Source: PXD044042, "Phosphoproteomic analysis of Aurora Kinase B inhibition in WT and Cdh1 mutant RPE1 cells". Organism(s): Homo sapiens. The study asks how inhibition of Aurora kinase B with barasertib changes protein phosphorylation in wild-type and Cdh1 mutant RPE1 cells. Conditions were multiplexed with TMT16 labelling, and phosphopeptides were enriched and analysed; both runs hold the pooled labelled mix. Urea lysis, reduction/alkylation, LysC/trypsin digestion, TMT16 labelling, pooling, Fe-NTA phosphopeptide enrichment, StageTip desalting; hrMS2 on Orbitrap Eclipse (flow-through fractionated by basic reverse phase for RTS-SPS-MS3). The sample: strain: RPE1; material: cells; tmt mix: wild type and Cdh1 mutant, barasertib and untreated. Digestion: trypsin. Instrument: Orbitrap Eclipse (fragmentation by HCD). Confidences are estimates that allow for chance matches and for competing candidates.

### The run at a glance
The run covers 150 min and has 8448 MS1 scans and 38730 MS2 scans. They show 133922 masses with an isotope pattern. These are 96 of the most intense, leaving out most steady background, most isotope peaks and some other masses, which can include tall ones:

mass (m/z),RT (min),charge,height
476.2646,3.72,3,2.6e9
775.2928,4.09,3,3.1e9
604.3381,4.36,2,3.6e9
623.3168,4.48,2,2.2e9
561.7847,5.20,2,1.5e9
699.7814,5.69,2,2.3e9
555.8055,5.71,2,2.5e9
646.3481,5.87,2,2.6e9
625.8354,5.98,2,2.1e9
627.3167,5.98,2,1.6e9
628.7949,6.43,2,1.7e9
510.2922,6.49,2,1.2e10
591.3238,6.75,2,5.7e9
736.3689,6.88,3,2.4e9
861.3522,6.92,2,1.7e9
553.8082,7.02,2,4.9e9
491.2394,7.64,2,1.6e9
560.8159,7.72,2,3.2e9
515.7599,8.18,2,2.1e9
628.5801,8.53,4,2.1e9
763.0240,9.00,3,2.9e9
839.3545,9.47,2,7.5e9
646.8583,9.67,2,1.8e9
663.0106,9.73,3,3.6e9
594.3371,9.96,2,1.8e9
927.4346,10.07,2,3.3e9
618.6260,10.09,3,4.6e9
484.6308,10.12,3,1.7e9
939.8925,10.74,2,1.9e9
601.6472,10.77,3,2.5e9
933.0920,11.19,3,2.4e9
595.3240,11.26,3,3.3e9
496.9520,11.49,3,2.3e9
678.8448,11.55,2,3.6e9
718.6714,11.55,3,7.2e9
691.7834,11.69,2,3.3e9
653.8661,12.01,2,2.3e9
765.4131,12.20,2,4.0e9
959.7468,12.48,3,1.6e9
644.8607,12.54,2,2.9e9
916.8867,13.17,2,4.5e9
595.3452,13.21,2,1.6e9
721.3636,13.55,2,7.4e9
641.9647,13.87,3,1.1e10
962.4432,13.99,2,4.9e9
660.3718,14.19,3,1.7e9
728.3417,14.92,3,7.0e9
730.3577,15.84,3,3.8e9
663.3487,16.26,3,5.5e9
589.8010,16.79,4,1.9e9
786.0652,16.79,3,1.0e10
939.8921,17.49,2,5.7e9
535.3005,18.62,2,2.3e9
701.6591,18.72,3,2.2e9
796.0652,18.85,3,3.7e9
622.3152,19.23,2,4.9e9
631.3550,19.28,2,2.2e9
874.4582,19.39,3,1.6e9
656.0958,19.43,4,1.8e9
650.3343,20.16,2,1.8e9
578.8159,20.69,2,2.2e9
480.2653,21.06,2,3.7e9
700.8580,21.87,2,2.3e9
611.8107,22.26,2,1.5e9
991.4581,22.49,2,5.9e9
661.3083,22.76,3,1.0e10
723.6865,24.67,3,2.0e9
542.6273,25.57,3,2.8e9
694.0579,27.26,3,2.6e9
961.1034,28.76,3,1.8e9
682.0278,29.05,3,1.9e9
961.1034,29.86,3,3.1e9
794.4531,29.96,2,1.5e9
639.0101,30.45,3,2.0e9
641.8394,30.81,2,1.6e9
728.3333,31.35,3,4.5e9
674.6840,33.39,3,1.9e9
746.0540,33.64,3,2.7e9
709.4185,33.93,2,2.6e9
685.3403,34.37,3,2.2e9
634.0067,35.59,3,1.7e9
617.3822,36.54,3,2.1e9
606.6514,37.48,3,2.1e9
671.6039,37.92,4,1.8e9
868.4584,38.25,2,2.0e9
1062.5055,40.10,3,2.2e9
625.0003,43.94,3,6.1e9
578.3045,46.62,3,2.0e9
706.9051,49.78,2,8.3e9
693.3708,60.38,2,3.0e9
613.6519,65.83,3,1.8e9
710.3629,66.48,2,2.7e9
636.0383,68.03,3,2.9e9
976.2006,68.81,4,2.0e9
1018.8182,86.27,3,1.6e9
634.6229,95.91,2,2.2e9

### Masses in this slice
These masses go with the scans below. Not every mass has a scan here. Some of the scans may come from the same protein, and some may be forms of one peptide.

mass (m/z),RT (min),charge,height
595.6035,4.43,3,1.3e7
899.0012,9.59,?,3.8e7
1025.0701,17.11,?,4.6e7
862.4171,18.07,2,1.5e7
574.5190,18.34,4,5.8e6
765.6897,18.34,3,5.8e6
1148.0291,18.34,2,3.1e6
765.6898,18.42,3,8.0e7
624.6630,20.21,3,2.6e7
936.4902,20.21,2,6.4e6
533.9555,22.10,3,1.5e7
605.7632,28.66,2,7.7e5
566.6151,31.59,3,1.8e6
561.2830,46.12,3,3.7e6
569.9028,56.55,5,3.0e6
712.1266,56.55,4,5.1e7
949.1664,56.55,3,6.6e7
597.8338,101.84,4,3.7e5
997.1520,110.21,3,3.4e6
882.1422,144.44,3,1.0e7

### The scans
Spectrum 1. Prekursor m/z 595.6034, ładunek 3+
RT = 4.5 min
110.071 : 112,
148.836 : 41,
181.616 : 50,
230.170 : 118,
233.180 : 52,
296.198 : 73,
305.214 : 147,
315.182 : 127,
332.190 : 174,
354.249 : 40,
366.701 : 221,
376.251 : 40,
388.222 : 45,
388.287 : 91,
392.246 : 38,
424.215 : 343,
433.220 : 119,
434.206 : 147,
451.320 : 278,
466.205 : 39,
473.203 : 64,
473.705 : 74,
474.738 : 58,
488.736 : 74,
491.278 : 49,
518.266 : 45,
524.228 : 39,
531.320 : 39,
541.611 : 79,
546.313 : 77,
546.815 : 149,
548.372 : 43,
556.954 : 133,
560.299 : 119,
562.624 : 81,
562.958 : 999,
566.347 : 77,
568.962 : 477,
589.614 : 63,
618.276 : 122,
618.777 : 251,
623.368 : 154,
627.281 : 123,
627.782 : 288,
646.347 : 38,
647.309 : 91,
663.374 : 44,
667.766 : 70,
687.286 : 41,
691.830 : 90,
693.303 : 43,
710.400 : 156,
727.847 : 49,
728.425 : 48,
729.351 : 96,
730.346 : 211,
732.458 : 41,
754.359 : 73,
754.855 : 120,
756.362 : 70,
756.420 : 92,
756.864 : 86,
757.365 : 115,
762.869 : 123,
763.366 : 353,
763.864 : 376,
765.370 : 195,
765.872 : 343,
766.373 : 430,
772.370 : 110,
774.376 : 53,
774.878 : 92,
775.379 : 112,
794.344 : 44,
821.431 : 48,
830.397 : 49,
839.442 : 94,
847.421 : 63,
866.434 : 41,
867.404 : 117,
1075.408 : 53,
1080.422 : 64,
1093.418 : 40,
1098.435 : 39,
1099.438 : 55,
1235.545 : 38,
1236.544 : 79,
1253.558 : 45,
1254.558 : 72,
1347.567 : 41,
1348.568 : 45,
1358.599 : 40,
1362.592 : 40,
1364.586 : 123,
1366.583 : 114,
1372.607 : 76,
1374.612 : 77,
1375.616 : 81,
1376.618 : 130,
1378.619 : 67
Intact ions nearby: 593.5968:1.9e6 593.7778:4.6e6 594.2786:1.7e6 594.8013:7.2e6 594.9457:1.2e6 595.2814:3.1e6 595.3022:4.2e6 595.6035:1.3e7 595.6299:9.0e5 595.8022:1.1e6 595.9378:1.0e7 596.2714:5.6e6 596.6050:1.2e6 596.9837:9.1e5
Matched peaks: 518.266 is y4 | 647.309 is y5 | 794.344 is y6 | 466.205 is y7^2+ | 376.251 is b1 | 491.278 is b2 | 730.346 is y6-CH4SO | 867.404 is y7-CH4SO | 434.206 is y7-CH4SO^2+ | 560.299 is b3-H3PO4 | 756.420 is b5-H3PO4 | 110.071 is imm. H | 305.214 is intact tag
Best candidate: (+304.21)-ADS(+79.97)PVHM(+15.99)EQQSR
Assignment confidence: 90%
From: Mediator of RNA polymerase II transcription subunit 26 (MED26, O95402)

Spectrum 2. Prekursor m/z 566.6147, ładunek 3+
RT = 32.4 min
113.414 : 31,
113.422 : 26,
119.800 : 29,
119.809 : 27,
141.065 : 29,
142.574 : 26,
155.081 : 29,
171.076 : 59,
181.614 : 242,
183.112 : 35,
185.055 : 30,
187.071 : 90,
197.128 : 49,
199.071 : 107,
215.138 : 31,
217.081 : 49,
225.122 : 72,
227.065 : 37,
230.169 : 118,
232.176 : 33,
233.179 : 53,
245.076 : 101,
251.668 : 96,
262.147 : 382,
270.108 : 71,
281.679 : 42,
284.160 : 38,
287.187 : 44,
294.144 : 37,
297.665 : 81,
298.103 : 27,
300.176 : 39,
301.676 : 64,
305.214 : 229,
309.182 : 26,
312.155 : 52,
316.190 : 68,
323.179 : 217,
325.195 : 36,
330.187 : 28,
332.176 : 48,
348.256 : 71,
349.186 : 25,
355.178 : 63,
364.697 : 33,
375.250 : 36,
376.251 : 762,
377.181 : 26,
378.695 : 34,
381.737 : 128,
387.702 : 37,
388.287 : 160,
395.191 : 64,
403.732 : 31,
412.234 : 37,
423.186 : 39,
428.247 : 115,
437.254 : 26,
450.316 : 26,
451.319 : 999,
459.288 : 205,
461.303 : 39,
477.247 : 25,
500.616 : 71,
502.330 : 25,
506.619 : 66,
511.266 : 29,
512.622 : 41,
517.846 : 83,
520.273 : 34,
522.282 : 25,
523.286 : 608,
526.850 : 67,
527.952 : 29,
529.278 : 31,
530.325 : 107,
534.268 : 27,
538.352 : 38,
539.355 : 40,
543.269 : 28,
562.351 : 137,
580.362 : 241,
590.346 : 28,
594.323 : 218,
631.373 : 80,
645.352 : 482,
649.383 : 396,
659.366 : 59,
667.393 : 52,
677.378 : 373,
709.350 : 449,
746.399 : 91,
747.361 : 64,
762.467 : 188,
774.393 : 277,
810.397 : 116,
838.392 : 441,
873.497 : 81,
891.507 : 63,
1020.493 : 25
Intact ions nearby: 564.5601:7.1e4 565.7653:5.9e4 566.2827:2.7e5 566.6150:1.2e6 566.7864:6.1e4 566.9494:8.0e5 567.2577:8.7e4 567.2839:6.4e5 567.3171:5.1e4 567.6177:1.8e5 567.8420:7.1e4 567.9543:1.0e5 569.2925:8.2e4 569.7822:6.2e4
Matched peaks: 451.319 is y1 | 580.362 is y2 | 747.361 is y3 | 376.251 is b1 | 523.286 is b2 | 594.323 is b3 | 709.350 is b4 | 838.392 is b5 | 562.351 is y2-H2O | 281.679 is y2-H2O^2+ | 649.383 is y3-H3PO4 | 325.195 is y3-H3PO4^2+ | 762.467 is y4-H3PO4 | 381.737 is y4-H3PO4^2+ | 891.507 is y5-H3PO4 | 459.288 is b2-CH4SO | 530.325 is b3-CH4SO | 645.352 is b4-CH4SO | 774.393 is b5-CH4SO | 1020.493 is b7-H3PO4 | 348.256 is a1 | 810.397 is a5 | 187.071 is internal-AD | 217.081 is internal-DE-CO | 227.065 is internal-DE-H2O | 245.076 is internal-DE | 305.214 is intact tag
Best candidate: (+304.21)-AM(+15.99)ADELS(+79.97)EK(+304.21)
Assignment confidence: 99%
From: Caveolin-1 (CAV1, Q03135)

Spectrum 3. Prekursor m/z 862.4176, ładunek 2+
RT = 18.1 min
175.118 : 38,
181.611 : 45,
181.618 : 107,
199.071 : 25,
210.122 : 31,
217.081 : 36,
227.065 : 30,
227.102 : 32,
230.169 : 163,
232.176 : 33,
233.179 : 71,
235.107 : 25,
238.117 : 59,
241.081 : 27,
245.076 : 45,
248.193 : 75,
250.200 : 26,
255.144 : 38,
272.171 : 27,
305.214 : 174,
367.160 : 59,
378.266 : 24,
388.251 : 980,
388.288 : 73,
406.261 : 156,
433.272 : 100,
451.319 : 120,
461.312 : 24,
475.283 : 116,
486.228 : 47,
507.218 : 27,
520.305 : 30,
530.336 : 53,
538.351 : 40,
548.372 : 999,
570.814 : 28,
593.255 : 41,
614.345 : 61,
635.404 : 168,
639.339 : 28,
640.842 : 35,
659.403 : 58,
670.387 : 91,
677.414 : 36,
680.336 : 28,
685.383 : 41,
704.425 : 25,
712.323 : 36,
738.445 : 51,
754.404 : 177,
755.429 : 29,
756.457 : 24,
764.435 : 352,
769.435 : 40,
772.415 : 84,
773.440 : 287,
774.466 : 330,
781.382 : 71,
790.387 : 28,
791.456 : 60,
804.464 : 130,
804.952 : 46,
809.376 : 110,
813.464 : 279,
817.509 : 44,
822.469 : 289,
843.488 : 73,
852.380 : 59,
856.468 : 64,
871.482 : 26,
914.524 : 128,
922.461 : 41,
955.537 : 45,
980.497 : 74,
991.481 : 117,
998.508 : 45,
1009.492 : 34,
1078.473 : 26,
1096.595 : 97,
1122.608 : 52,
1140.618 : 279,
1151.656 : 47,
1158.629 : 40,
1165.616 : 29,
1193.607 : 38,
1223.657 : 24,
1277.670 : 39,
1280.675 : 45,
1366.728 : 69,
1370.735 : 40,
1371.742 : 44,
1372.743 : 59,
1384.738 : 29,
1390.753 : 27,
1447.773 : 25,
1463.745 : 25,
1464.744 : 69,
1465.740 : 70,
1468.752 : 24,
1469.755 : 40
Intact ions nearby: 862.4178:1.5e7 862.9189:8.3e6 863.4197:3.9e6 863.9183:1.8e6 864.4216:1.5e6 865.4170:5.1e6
Matched peaks: 451.319 is y1 | 548.372 is y2 | 677.414 is y3 | 774.466 is y4 | 486.228 is b1 | 712.323 is b3 | 659.403 is y3-H2O | 756.457 is y4-H2O | 843.488 is y5-H3PO4 | 914.524 is y6-H3PO4 | 1140.618 is y8-H3PO4 | 570.814 is y8-H3PO4^2+ | 614.345 is b3-H3PO4 | 685.383 is b4-H3PO4 | 852.380 is b5-H3PO4 | 1078.473 is b7-H3PO4 | 305.214 is intact tag
Best candidate: (+304.21)-T(+79.97)PEAS(+79.97)PEPK(+304.21)
Assignment confidence: 90%
From: 26S proteasome non-ATPase regulatory subunit 1 (PSMD1, Q99460)

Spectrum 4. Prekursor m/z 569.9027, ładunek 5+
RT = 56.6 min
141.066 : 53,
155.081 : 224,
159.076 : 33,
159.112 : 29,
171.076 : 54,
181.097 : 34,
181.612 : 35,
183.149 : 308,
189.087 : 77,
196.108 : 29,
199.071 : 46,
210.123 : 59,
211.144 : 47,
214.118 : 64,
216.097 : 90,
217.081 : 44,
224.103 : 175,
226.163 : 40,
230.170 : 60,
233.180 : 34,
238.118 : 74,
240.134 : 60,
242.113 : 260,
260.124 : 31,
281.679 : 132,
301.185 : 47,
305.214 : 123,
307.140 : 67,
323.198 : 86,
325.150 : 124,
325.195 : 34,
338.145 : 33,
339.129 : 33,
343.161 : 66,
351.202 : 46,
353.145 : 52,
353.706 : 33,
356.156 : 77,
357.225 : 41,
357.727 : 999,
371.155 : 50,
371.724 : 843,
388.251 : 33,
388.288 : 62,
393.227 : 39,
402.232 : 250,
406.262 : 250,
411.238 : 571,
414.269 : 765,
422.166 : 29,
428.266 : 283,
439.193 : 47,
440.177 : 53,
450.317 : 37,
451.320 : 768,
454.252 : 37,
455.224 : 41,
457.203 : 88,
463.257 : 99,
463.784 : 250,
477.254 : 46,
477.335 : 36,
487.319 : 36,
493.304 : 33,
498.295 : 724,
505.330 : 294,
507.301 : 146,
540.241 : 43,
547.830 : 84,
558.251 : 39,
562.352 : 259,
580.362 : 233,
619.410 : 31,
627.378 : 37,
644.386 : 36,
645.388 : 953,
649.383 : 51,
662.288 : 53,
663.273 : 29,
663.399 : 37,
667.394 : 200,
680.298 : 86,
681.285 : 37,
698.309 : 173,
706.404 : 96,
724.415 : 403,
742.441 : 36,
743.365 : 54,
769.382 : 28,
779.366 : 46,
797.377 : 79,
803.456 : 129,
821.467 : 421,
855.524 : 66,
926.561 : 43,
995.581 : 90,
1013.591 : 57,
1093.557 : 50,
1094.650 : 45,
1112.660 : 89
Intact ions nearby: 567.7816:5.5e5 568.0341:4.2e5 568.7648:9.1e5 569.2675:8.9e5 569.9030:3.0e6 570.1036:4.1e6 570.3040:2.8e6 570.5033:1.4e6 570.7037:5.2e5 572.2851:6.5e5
Matched peaks: 451.320 is y1 | 226.163 is y1^2+ | 580.362 is y2 | 667.394 is y3 | 724.415 is y4 | 821.467 is y5 | 411.238 is y5^2+ | 406.262 is b1 | 505.330 is b2 | 562.352 is b3 | 743.365 is b4 | 281.679 is y2-H2O^2+ | 649.383 is y3-H2O | 325.195 is y3-H2O^2+ | 706.404 is y4-H2O | 353.706 is y4-H2O^2+ | 803.456 is y5-H2O | 402.232 is y5-H2O^2+ | 487.319 is b2-H2O | 645.388 is b4-H3PO4 | 742.441 is b5-H3PO4 | 855.524 is b6-H3PO4 | 926.561 is b7-H3PO4 | 1013.591 is b8-H3PO4 | 1093.557 is b8-H2O | 1112.660 is b9-H3PO4 | 477.335 is a2 | 224.103 is internal-PGS-H2O | 242.113 is internal-PGS | 260.124 is internal-TGT | 343.161 is internal-PGST | 371.155 is internal-PGSE | 457.203 is internal-PGSTN | 558.251 is internal-PGSTNT | 305.214 is intact tag
Best candidate: (+304.21)-TVGT(+79.97)PIASVPGSTNTGTVPGSEK(+304.21)
Assignment confidence: 99%
From: 26S proteasome non-ATPase regulatory subunit 1 (PSMD1, Q99460)

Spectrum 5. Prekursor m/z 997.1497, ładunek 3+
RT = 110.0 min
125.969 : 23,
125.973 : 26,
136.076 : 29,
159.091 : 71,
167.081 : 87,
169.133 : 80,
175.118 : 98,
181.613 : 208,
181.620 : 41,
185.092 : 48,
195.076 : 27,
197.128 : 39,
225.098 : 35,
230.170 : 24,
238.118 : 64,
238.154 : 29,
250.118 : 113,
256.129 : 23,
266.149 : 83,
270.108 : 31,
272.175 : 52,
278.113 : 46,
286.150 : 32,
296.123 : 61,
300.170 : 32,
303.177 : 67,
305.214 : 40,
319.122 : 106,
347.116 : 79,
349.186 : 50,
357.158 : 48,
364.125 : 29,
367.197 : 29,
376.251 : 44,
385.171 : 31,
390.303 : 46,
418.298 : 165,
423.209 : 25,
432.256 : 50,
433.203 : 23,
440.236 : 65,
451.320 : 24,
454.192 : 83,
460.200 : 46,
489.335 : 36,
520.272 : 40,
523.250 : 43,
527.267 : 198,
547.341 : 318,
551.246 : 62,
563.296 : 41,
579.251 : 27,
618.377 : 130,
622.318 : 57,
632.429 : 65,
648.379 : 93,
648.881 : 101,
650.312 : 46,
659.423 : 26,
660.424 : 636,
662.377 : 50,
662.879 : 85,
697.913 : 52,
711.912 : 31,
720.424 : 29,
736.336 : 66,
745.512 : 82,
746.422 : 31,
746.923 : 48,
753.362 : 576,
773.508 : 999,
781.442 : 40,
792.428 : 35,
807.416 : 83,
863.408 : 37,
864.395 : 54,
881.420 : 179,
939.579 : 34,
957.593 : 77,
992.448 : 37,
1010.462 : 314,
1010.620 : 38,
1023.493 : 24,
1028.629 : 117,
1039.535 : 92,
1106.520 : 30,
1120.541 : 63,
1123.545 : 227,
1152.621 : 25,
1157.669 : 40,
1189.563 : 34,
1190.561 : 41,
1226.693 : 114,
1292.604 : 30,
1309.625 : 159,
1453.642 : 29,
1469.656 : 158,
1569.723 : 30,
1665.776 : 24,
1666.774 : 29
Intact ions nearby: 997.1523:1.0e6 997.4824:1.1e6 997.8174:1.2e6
Matched peaks: 175.118 is y1 | 303.177 is y2 | 440.236 is y3 | 527.267 is y4 | 753.362 is y6 | 881.420 is y7 | 1010.462 is y8 | 1123.545 is y9 | 1309.625 is y10 | 1469.656 is y11 | 1665.776 is y13 | 418.298 is b1 | 547.341 is b2 | 660.424 is b3 | 773.508 is b4 | 957.593 is b6 | 1028.629 is b7 | 1157.669 is b8 | 286.150 is y2-NH3 | 423.209 is y3-NH3 | 736.336 is y6-NH3 | 863.408 is y7-H2O | 864.395 is y7-NH3 | 992.448 is y8-H2O | 1106.520 is y9-NH3 | 1292.604 is y10-NH3 | 939.579 is b6-H2O | 1010.620 is b7-H2O | 1226.693 is b9-H3PO4 | 390.303 is a1 | 632.429 is a3 | 745.512 is a4 | 167.081 is internal-PS-H2O | 169.133 is internal-PV-CO | 185.092 is internal-PS | 197.128 is internal-PV | 225.098 is internal-SH | 238.118 is internal-PSA-H2O | 256.129 is internal-PSA | 272.175 is internal-WL-CO | 300.170 is internal-WL | 319.122 is internal-C(+57.02)W-CO | 347.116 is internal-C(+57.02)W | 357.158 is internal-PVC(+57.02) | 364.125 is internal-S(+79.97)PV | 385.171 is internal-PSAE | 460.200 is internal-C(+57.02)WL | 579.251 is internal-PESHQ | 159.091 is imm. W | 305.214 is intact tag | 1666.774 is y13 13C
Best candidate: (+304.21)-LELLPSAES(+79.97)PVC(+57.02)WLEQPESHQR
Assignment confidence: 99%
From: Mediator of RNA polymerase II transcription subunit 26 (MED26, O95402)

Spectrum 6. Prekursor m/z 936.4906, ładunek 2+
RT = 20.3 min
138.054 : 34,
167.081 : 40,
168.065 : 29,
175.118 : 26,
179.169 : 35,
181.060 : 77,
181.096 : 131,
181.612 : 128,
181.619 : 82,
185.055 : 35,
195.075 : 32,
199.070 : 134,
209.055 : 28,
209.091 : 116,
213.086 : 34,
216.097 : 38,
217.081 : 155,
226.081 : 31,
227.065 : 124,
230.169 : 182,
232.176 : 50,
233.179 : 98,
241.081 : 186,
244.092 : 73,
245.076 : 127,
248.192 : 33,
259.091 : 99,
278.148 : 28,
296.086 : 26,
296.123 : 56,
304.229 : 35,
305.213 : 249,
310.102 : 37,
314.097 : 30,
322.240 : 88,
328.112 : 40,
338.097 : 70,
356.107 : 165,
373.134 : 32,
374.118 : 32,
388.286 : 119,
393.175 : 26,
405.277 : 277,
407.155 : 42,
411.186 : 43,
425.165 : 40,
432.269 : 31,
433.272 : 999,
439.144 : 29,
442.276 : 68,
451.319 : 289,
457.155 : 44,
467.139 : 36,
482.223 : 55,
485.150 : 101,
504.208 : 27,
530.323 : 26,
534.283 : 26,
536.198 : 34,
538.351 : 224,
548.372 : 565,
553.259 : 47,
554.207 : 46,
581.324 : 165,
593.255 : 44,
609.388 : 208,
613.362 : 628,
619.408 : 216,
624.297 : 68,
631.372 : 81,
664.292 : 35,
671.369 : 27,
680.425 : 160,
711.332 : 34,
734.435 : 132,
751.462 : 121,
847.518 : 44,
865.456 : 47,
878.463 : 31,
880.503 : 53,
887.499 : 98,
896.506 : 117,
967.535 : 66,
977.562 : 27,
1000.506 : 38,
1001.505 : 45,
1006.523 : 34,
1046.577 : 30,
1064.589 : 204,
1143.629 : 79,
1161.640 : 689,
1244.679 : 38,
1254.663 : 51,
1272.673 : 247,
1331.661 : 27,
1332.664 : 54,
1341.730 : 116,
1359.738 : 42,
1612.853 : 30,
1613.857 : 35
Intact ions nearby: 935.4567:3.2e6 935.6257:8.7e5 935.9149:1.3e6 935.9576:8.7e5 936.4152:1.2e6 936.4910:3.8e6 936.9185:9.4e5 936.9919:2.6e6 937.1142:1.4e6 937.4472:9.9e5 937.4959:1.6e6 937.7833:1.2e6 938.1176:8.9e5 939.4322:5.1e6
Matched peaks: 451.319 is y1 | 538.351 is y2 | 609.388 is y3 | 680.425 is y4 | 751.462 is y5 | 880.503 is y6 | 967.535 is y7 | 1064.589 is y8 | 1161.640 is y9 | 581.324 is y9^2+ | 433.272 is b1 | 530.323 is b2 | 711.332 is b3 | 734.435 is y5-NH3 | 1046.577 is y8-H2O | 1143.629 is y9-H2O | 1244.679 is y10-H3PO4 | 1341.730 is y11-H3PO4 | 671.369 is y11-H3PO4^2+ | 613.362 is b3-H3PO4 | 405.277 is a1 | 887.499 is precursor-H3PO4^2+ | 199.070 is internal-SE-H2O | 217.081 is internal-SE | 411.186 is internal-PPSE | 482.223 is internal-PPSEA | 553.259 is internal-PPSEAA | 305.213 is intact tag
Best candidate: (+304.21)-QPT(+79.97)PPSEAAASK(+304.21)
Assignment confidence: 99%
From: Kinectin (KTN1, Q86UP2)

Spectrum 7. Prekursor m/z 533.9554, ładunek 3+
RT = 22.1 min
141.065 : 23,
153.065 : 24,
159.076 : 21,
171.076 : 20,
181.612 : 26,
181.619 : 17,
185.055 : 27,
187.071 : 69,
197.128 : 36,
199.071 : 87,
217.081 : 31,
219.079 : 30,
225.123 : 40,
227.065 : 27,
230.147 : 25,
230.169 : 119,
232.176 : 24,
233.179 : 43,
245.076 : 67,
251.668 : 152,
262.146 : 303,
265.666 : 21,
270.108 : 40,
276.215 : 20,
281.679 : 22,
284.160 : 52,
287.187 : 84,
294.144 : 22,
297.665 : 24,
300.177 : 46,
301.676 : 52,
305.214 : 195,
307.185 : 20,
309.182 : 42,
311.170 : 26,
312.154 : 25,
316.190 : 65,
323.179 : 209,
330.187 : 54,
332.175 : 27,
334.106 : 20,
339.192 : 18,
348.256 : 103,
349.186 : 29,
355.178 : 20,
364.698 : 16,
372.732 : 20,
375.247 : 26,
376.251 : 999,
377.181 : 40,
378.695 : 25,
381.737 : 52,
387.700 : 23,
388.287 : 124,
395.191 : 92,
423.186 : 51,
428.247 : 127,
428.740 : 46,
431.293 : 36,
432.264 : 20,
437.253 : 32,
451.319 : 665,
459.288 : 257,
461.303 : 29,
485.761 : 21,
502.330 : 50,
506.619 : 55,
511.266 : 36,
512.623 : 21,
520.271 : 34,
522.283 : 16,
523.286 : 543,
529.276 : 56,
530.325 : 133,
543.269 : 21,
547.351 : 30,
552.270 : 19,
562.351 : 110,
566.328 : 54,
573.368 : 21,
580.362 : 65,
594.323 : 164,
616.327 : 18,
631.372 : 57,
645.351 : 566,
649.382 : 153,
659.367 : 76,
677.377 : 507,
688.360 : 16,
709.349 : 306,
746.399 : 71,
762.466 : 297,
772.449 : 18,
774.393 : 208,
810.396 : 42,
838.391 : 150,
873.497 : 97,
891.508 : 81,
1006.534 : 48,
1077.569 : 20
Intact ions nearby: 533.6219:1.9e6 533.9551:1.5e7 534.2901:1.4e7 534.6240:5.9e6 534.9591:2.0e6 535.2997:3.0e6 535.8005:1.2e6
Compared with scan 2, this peptide measures about 97.98 Da lighter. Recurring here: scan 2's b1, b2, b3, b4, b5, y1 and y2. Shifted by that mass: that scan's y3 to 649.382.
Matched peaks: 451.319 is y1 | 580.362 is y2 | 649.382 is y3 | 762.466 is y4 | 381.737 is y4^2+ | 891.508 is y5 | 1006.534 is y6 | 1077.569 is y7 | 376.251 is b1 | 523.286 is b2 | 594.323 is b3 | 709.349 is b4 | 838.391 is b5 | 562.351 is y2-H2O | 281.679 is y2-H2O^2+ | 631.372 is y3-H2O | 316.190 is y3-H2O^2+ | 372.732 is y4-H2O^2+ | 873.497 is y5-H2O | 437.253 is y5-H2O^2+ | 459.288 is b2-CH4SO | 530.325 is b3-CH4SO | 645.351 is b4-CH4SO | 774.393 is b5-CH4SO | 348.256 is a1 | 566.328 is a3 | 810.396 is a5 | 512.623 is precursor-CH4SO^3+ | 159.076 is internal-AD-CO | 171.076 is internal-S(-18.01)E-CO | 187.071 is internal-AD | 199.071 is internal-S(-18.01)E | 217.081 is internal-DE-CO | 219.079 is internal-M(+15.99)A | 227.065 is internal-DE-H2O | 245.076 is internal-DE | 294.144 is internal-ELS(-18.01)-H2O | 312.154 is internal-ELS(-18.01) | 334.106 is internal-M(+15.99)AD | 305.214 is intact tag
Best candidate: (+304.21)-AM(+15.99)ADELS(-18.01)EK(+304.21)
Assignment confidence: 90%
From: Caveolin-1 (CAV1, Q03135)

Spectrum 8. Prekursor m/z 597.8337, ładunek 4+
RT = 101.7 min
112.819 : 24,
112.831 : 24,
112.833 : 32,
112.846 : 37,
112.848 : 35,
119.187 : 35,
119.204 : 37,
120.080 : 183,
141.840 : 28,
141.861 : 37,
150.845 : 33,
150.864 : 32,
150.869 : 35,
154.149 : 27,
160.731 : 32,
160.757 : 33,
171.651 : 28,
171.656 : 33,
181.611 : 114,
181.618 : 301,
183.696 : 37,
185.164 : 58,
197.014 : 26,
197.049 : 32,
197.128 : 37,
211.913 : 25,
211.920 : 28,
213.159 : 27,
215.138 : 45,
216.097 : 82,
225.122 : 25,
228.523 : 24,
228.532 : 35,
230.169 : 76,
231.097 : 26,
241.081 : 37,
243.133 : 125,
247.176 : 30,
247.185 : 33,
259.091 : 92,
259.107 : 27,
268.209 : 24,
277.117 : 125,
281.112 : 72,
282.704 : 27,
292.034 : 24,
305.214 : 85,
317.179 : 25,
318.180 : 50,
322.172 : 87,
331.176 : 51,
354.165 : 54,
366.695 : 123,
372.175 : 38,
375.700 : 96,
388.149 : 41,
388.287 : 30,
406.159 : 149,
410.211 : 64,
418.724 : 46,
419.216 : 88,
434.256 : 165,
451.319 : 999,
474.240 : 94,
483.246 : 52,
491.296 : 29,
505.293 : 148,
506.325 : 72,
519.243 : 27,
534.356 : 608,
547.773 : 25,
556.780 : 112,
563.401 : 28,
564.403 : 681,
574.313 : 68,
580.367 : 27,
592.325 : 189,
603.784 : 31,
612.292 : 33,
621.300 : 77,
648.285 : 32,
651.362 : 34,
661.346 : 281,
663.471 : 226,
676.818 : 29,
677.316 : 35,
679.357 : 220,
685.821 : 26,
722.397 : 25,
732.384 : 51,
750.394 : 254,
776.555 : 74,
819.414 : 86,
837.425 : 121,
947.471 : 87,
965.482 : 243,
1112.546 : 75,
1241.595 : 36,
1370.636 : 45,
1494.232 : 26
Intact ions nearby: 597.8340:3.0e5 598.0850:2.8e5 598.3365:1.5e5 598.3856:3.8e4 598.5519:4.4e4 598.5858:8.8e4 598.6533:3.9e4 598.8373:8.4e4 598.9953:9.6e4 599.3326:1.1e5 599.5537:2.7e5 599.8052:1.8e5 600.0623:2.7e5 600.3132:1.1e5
Matched peaks: 451.319 is y1 | 564.403 is y2 | 282.704 is y2^2+ | 663.471 is y3 | 776.555 is y4 | 434.256 is b1 | 505.293 is b2 | 592.325 is b3 | 679.357 is b4 | 750.394 is b5 | 837.425 is b6 | 965.482 is b7 | 1112.546 is b8 | 1241.595 is b9 | 1370.636 is b10 | 574.313 is b3-H2O | 661.346 is b4-H2O | 732.384 is b5-H2O | 819.414 is b6-H2O | 947.471 is b7-H2O | 651.362 is a4 | 722.397 is a5 | 185.164 is internal-IV-CO | 213.159 is internal-IV | 215.138 is internal-EL-CO | 216.097 is internal-SQ | 225.122 is internal-EL-H2O | 231.097 is internal-EE-CO | 241.081 is internal-EE-H2O | 243.133 is internal-EL | 259.091 is internal-EE | 259.107 is internal-FE-H2O | 277.117 is internal-FE | 354.165 is internal-EEL-H2O | 372.175 is internal-EEL | 388.149 is internal-FEE-H2O | 406.159 is internal-FEE | 519.243 is internal-FEEL | 120.080 is imm. F | 305.214 is intact tag
Best candidate: (+304.21)-EASSASQFEELEIVLK(+304.21)
Assignment confidence: 99%
From: Kinectin (KTN1, Q86UP2)

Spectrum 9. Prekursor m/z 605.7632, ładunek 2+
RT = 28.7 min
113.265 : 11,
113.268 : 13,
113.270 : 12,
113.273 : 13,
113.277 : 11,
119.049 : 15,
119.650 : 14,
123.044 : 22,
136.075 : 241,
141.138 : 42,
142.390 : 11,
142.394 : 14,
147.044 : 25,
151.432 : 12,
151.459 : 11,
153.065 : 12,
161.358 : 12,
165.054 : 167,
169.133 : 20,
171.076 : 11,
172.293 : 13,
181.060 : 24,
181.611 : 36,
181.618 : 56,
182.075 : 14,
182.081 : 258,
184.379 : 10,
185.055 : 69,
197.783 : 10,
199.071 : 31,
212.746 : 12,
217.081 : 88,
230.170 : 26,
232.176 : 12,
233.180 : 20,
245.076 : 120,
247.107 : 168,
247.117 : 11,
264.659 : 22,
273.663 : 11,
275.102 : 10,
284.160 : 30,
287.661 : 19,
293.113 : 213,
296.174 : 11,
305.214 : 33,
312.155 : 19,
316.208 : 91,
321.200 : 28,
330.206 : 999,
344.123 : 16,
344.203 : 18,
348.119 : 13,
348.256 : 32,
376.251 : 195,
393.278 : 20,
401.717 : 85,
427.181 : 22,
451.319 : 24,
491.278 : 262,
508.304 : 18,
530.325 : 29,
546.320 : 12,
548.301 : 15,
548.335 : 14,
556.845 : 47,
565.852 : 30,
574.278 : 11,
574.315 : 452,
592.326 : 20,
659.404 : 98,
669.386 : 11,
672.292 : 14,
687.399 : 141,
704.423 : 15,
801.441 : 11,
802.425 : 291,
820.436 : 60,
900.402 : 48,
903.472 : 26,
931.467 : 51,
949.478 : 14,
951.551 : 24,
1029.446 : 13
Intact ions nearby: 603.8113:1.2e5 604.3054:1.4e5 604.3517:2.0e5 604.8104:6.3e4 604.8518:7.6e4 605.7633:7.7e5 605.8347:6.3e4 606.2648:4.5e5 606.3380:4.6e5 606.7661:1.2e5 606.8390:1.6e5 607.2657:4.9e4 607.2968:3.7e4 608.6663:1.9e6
Matched peaks: 182.081 is y1 | 376.251 is b1 | 491.278 is b2 | 672.292 is b3 | 900.402 is b5 | 1029.446 is b6 | 293.113 is y2-H2O | 574.315 is b3-H3PO4 | 687.399 is b4-H3PO4 | 802.425 is b5-H3PO4 | 931.467 is b6-H3PO4 | 348.256 is a1 | 217.081 is internal-DE-CO | 245.076 is internal-DE | 136.075 is imm. Y | 305.214 is intact tag
Best candidate: (+304.21)-ADT(+79.97)LDEY
Assignment confidence: 99%
From: U6 snRNA-associated Sm-like protein LSm1 (LSM1, O15116)

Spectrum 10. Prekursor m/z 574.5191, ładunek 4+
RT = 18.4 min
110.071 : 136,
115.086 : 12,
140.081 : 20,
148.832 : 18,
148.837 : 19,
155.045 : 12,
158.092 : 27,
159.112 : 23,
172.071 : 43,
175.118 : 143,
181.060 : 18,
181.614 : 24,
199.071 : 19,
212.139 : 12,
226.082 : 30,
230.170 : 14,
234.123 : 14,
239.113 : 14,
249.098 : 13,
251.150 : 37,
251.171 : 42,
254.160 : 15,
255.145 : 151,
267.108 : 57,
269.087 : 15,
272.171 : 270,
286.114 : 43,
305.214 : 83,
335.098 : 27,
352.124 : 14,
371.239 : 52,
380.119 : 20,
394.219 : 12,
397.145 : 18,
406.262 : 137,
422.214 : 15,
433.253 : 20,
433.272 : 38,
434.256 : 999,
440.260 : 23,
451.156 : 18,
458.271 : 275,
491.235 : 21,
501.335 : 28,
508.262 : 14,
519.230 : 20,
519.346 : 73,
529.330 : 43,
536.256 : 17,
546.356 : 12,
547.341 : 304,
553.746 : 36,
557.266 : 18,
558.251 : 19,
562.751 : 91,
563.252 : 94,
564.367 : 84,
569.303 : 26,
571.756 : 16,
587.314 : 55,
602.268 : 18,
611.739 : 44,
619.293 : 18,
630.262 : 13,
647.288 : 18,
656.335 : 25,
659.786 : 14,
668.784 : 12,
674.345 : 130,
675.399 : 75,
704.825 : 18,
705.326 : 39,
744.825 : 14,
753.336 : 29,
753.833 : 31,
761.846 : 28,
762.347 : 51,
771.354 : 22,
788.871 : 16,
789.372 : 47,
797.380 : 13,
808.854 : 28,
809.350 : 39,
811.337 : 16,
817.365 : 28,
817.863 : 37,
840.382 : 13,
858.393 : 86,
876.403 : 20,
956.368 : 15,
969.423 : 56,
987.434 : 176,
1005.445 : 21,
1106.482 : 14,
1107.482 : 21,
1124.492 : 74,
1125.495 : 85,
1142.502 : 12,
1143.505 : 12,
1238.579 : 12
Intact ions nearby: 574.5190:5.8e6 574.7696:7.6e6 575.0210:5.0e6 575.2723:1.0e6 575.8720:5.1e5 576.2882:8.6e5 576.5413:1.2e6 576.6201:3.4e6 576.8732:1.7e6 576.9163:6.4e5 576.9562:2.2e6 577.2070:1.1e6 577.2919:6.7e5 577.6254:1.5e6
Matched peaks: 175.118 is y1 | 272.171 is y2 | 371.239 is y3 | 458.271 is y4 | 587.314 is y5 | 674.345 is y6 | 789.372 is y7 | 956.368 is y8 | 611.739 is y10^2+ | 434.256 is b1 | 547.341 is b2 | 675.399 is b3 | 158.092 is y1-NH3 | 254.160 is y2-H2O | 255.145 is y2-NH3 | 440.260 is y4-H2O | 569.303 is y5-H2O | 656.335 is y6-H2O | 858.393 is y8-H3PO4 | 987.434 is y9-H3PO4 | 1124.492 is y10-H3PO4 | 562.751 is y10-H3PO4^2+ | 619.293 is y11-H3PO4^2+ | 704.825 is y13-H3PO4^2+ | 761.846 is y14-H3PO4^2+ | 529.330 is b2-H2O | 406.262 is a1 | 519.346 is a2 | 172.071 is internal-NG | 239.113 is internal-HE-CO | 249.098 is internal-HE-H2O | 251.150 is internal-LH | 267.108 is internal-HE | 286.114 is internal-NGN | 422.214 is internal-GNLH | 110.071 is imm. H | 305.214 is intact tag | 563.252 is y10-H3PO4^2+ 13C | 1125.495 is y10-H3PO4 13C
Best candidate: (+304.21)-EIQNGNLHES(+79.97)DSESVPR
Assignment confidence: 98%
From: Kinectin (KTN1, Q86UP2)

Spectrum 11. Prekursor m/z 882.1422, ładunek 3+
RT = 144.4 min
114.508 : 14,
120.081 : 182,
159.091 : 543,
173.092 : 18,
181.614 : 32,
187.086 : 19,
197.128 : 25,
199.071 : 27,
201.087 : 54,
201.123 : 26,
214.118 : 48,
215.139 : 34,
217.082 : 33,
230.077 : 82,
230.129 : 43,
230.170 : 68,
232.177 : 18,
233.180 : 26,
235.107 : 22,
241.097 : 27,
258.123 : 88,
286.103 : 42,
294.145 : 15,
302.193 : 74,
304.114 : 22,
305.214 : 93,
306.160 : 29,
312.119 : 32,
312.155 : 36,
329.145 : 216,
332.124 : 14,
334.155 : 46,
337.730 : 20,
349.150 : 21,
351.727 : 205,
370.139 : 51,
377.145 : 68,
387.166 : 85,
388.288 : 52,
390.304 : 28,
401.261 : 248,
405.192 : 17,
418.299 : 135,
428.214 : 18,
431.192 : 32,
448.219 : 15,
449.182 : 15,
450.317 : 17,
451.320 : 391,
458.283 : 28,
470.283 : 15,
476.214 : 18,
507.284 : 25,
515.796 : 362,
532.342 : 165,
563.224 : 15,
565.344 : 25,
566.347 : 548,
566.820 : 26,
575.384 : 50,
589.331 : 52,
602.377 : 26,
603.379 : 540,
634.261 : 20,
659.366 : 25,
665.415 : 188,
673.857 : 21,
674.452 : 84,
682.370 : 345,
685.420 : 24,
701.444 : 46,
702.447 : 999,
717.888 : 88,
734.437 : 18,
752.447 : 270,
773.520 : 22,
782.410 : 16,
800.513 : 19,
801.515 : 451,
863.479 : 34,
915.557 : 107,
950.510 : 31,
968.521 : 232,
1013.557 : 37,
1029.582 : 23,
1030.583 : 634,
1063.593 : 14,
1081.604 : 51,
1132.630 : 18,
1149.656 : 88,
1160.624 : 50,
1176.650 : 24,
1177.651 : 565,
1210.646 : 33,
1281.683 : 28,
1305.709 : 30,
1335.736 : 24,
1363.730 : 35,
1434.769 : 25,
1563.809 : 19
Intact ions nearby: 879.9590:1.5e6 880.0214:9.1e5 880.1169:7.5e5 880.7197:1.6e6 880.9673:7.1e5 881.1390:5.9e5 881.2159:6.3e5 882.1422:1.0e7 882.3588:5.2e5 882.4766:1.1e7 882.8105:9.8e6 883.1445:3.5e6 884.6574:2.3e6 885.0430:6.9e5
Matched peaks: 451.320 is y1 | 566.347 is y2 | 665.415 is y3 | 752.447 is y4 | 968.521 is y6 | 1081.604 is y7 | 1210.646 is y8 | 1281.683 is y9 | 418.299 is b1 | 532.342 is b2 | 603.379 is b3 | 702.447 is b4 | 801.515 is b5 | 915.557 is b6 | 1030.583 is b7 | 1177.651 is b8 | 1363.730 is b9 | 1434.769 is b10 | 1563.809 is b11 | 734.437 is y4-H2O | 863.479 is y5-H2O | 950.510 is y6-H2O | 1063.593 is y7-H2O | 685.420 is b4-NH3 | 1013.557 is b7-NH3 | 1160.624 is b8-NH3 | 390.304 is a1 | 575.384 is a3 | 674.452 is a4 | 773.520 is a5 | 1149.656 is a8 | 1335.736 is a9 | 173.092 is internal-AE-CO | 199.071 is internal-SE-H2O | 201.087 is internal-AE | 201.123 is internal-IS | 214.118 is internal-VN | 217.082 is internal-SE | 230.077 is internal-ND | 230.129 is internal-WA-CO | 258.123 is internal-WA | 286.103 is internal-SES-H2O | 304.114 is internal-SES | 306.160 is internal-FW-CO | 329.145 is internal-VND | 334.155 is internal-FW | 377.145 is internal-NDF | 387.166 is internal-WAE | 405.192 is internal-FWA | 428.214 is internal-VVND | 449.182 is internal-DFW | 476.214 is internal-VNDF | 563.224 is internal-NDFW | 120.081 is imm. F | 159.091 is imm. W | 305.214 is intact tag
Best candidate: (+304.21)-LNAVVNDFWAEISESVDK(+304.21)
Assignment confidence: 99%
From: 26S proteasome non-ATPase regulatory subunit 1 (PSMD1, Q99460)

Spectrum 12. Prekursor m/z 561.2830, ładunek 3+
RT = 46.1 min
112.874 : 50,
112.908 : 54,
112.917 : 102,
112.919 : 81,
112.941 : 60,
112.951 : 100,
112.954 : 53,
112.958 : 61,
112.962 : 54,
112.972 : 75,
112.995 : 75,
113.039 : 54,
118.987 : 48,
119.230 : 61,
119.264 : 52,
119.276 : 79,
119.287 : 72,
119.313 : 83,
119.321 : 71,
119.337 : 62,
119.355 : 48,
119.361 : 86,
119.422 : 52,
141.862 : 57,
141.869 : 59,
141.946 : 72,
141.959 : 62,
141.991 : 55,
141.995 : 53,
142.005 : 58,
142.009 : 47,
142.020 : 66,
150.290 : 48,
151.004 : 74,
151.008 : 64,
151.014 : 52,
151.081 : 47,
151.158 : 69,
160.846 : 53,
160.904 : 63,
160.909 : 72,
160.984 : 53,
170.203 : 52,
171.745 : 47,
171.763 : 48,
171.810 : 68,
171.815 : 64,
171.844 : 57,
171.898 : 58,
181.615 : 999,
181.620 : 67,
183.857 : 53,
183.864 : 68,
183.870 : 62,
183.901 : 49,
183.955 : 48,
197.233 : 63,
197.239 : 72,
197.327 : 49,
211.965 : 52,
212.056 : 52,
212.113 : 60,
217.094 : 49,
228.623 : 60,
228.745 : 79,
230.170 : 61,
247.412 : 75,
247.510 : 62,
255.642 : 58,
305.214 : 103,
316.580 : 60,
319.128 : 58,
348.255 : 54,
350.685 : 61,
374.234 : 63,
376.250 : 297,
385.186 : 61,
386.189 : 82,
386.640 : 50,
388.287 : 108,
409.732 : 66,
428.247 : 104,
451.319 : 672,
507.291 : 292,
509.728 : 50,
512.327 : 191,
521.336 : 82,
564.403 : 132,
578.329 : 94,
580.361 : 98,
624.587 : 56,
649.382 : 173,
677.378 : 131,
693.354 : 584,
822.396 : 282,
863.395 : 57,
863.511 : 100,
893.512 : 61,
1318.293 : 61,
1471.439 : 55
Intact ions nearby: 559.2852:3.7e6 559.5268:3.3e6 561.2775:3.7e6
Compared with scan 2, this peptide measures about 16.00 Da lighter. Recurring here: scan 2's b1, y1 and y2. Shifted by that mass: scan 2's b2 to 507.291, b3 to 578.329, b4 to 693.354, b5 to 822.396.
Matched peaks: 451.319 is y1 | 580.361 is y2 | 376.250 is b1 | 507.291 is b2 | 578.329 is b3 | 693.354 is b4 | 822.396 is b5 | 649.382 is y3-H3PO4 | 348.255 is a1 | 305.214 is intact tag
Best candidate: (+304.21)-AMADELS(+79.97)EK(+304.21)
Assignment confidence: 99%
From: Caveolin-1 (CAV1, Q03135)

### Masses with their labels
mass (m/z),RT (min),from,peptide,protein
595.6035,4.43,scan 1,(+304.21)-ADS(+79.97)PVHM(+15.99)EQQSR,MED26
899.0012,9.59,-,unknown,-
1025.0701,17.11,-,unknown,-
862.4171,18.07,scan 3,(+304.21)-T(+79.97)PEAS(+79.97)PEPK(+304.21),PSMD1
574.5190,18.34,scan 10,(+304.21)-EIQNGNLHES(+79.97)DSESVPR,KTN1
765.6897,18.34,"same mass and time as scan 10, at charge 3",(+304.21)-EIQNGNLHES(+79.97)DSESVPR,KTN1
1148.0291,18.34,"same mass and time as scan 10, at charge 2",(+304.21)-EIQNGNLHES(+79.97)DSESVPR,KTN1
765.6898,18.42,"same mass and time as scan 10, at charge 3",(+304.21)-EIQNGNLHES(+79.97)DSESVPR,KTN1
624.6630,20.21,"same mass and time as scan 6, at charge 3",(+304.21)-QPT(+79.97)PPSEAAASK(+304.21),KTN1
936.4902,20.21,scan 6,(+304.21)-QPT(+79.97)PPSEAAASK(+304.21),KTN1
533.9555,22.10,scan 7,(+304.21)-AM(+15.99)ADELS(-18.01)EK(+304.21),CAV1
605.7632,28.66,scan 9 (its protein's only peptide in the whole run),(+304.21)-ADT(+79.97)LDEY,LSM1 (rests on one peptide)
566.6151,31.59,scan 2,(+304.21)-AM(+15.99)ADELS(+79.97)EK(+304.21),CAV1
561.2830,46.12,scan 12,(+304.21)-AMADELS(+79.97)EK(+304.21),CAV1
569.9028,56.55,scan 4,(+304.21)-TVGT(+79.97)PIASVPGSTNTGTVPGSEK(+304.21),PSMD1
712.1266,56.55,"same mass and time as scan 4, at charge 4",(+304.21)-TVGT(+79.97)PIASVPGSTNTGTVPGSEK(+304.21),PSMD1
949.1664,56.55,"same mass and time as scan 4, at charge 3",(+304.21)-TVGT(+79.97)PIASVPGSTNTGTVPGSEK(+304.21),PSMD1
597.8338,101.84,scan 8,(+304.21)-EASSASQFEELEIVLK(+304.21),KTN1
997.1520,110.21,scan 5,(+304.21)-LELLPSAES(+79.97)PVC(+57.02)WLEQPESHQR,MED26
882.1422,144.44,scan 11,(+304.21)-LNAVVNDFWAEISESVDK(+304.21),PSMD1

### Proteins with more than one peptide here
- Scans 1 and 5: 2 peptides of Mediator of RNA polymerase II transcription subunit 26 (MED26, O95402). These scans cover residues 329-350 and 445-456 of its 600 residues.
- Scans 3, 4 and 11: 3 peptides of 26S proteasome non-ATPase regulatory subunit 1 (PSMD1, Q99460). These scans cover residues 27-44, 270-292 and 311-319 of its 953 residues.
- Scans 6, 8 and 10: 3 peptides of Kinectin (KTN1, Q86UP2). These scans cover residues 66-82, 151-162 and 921-936 of its 1357 residues.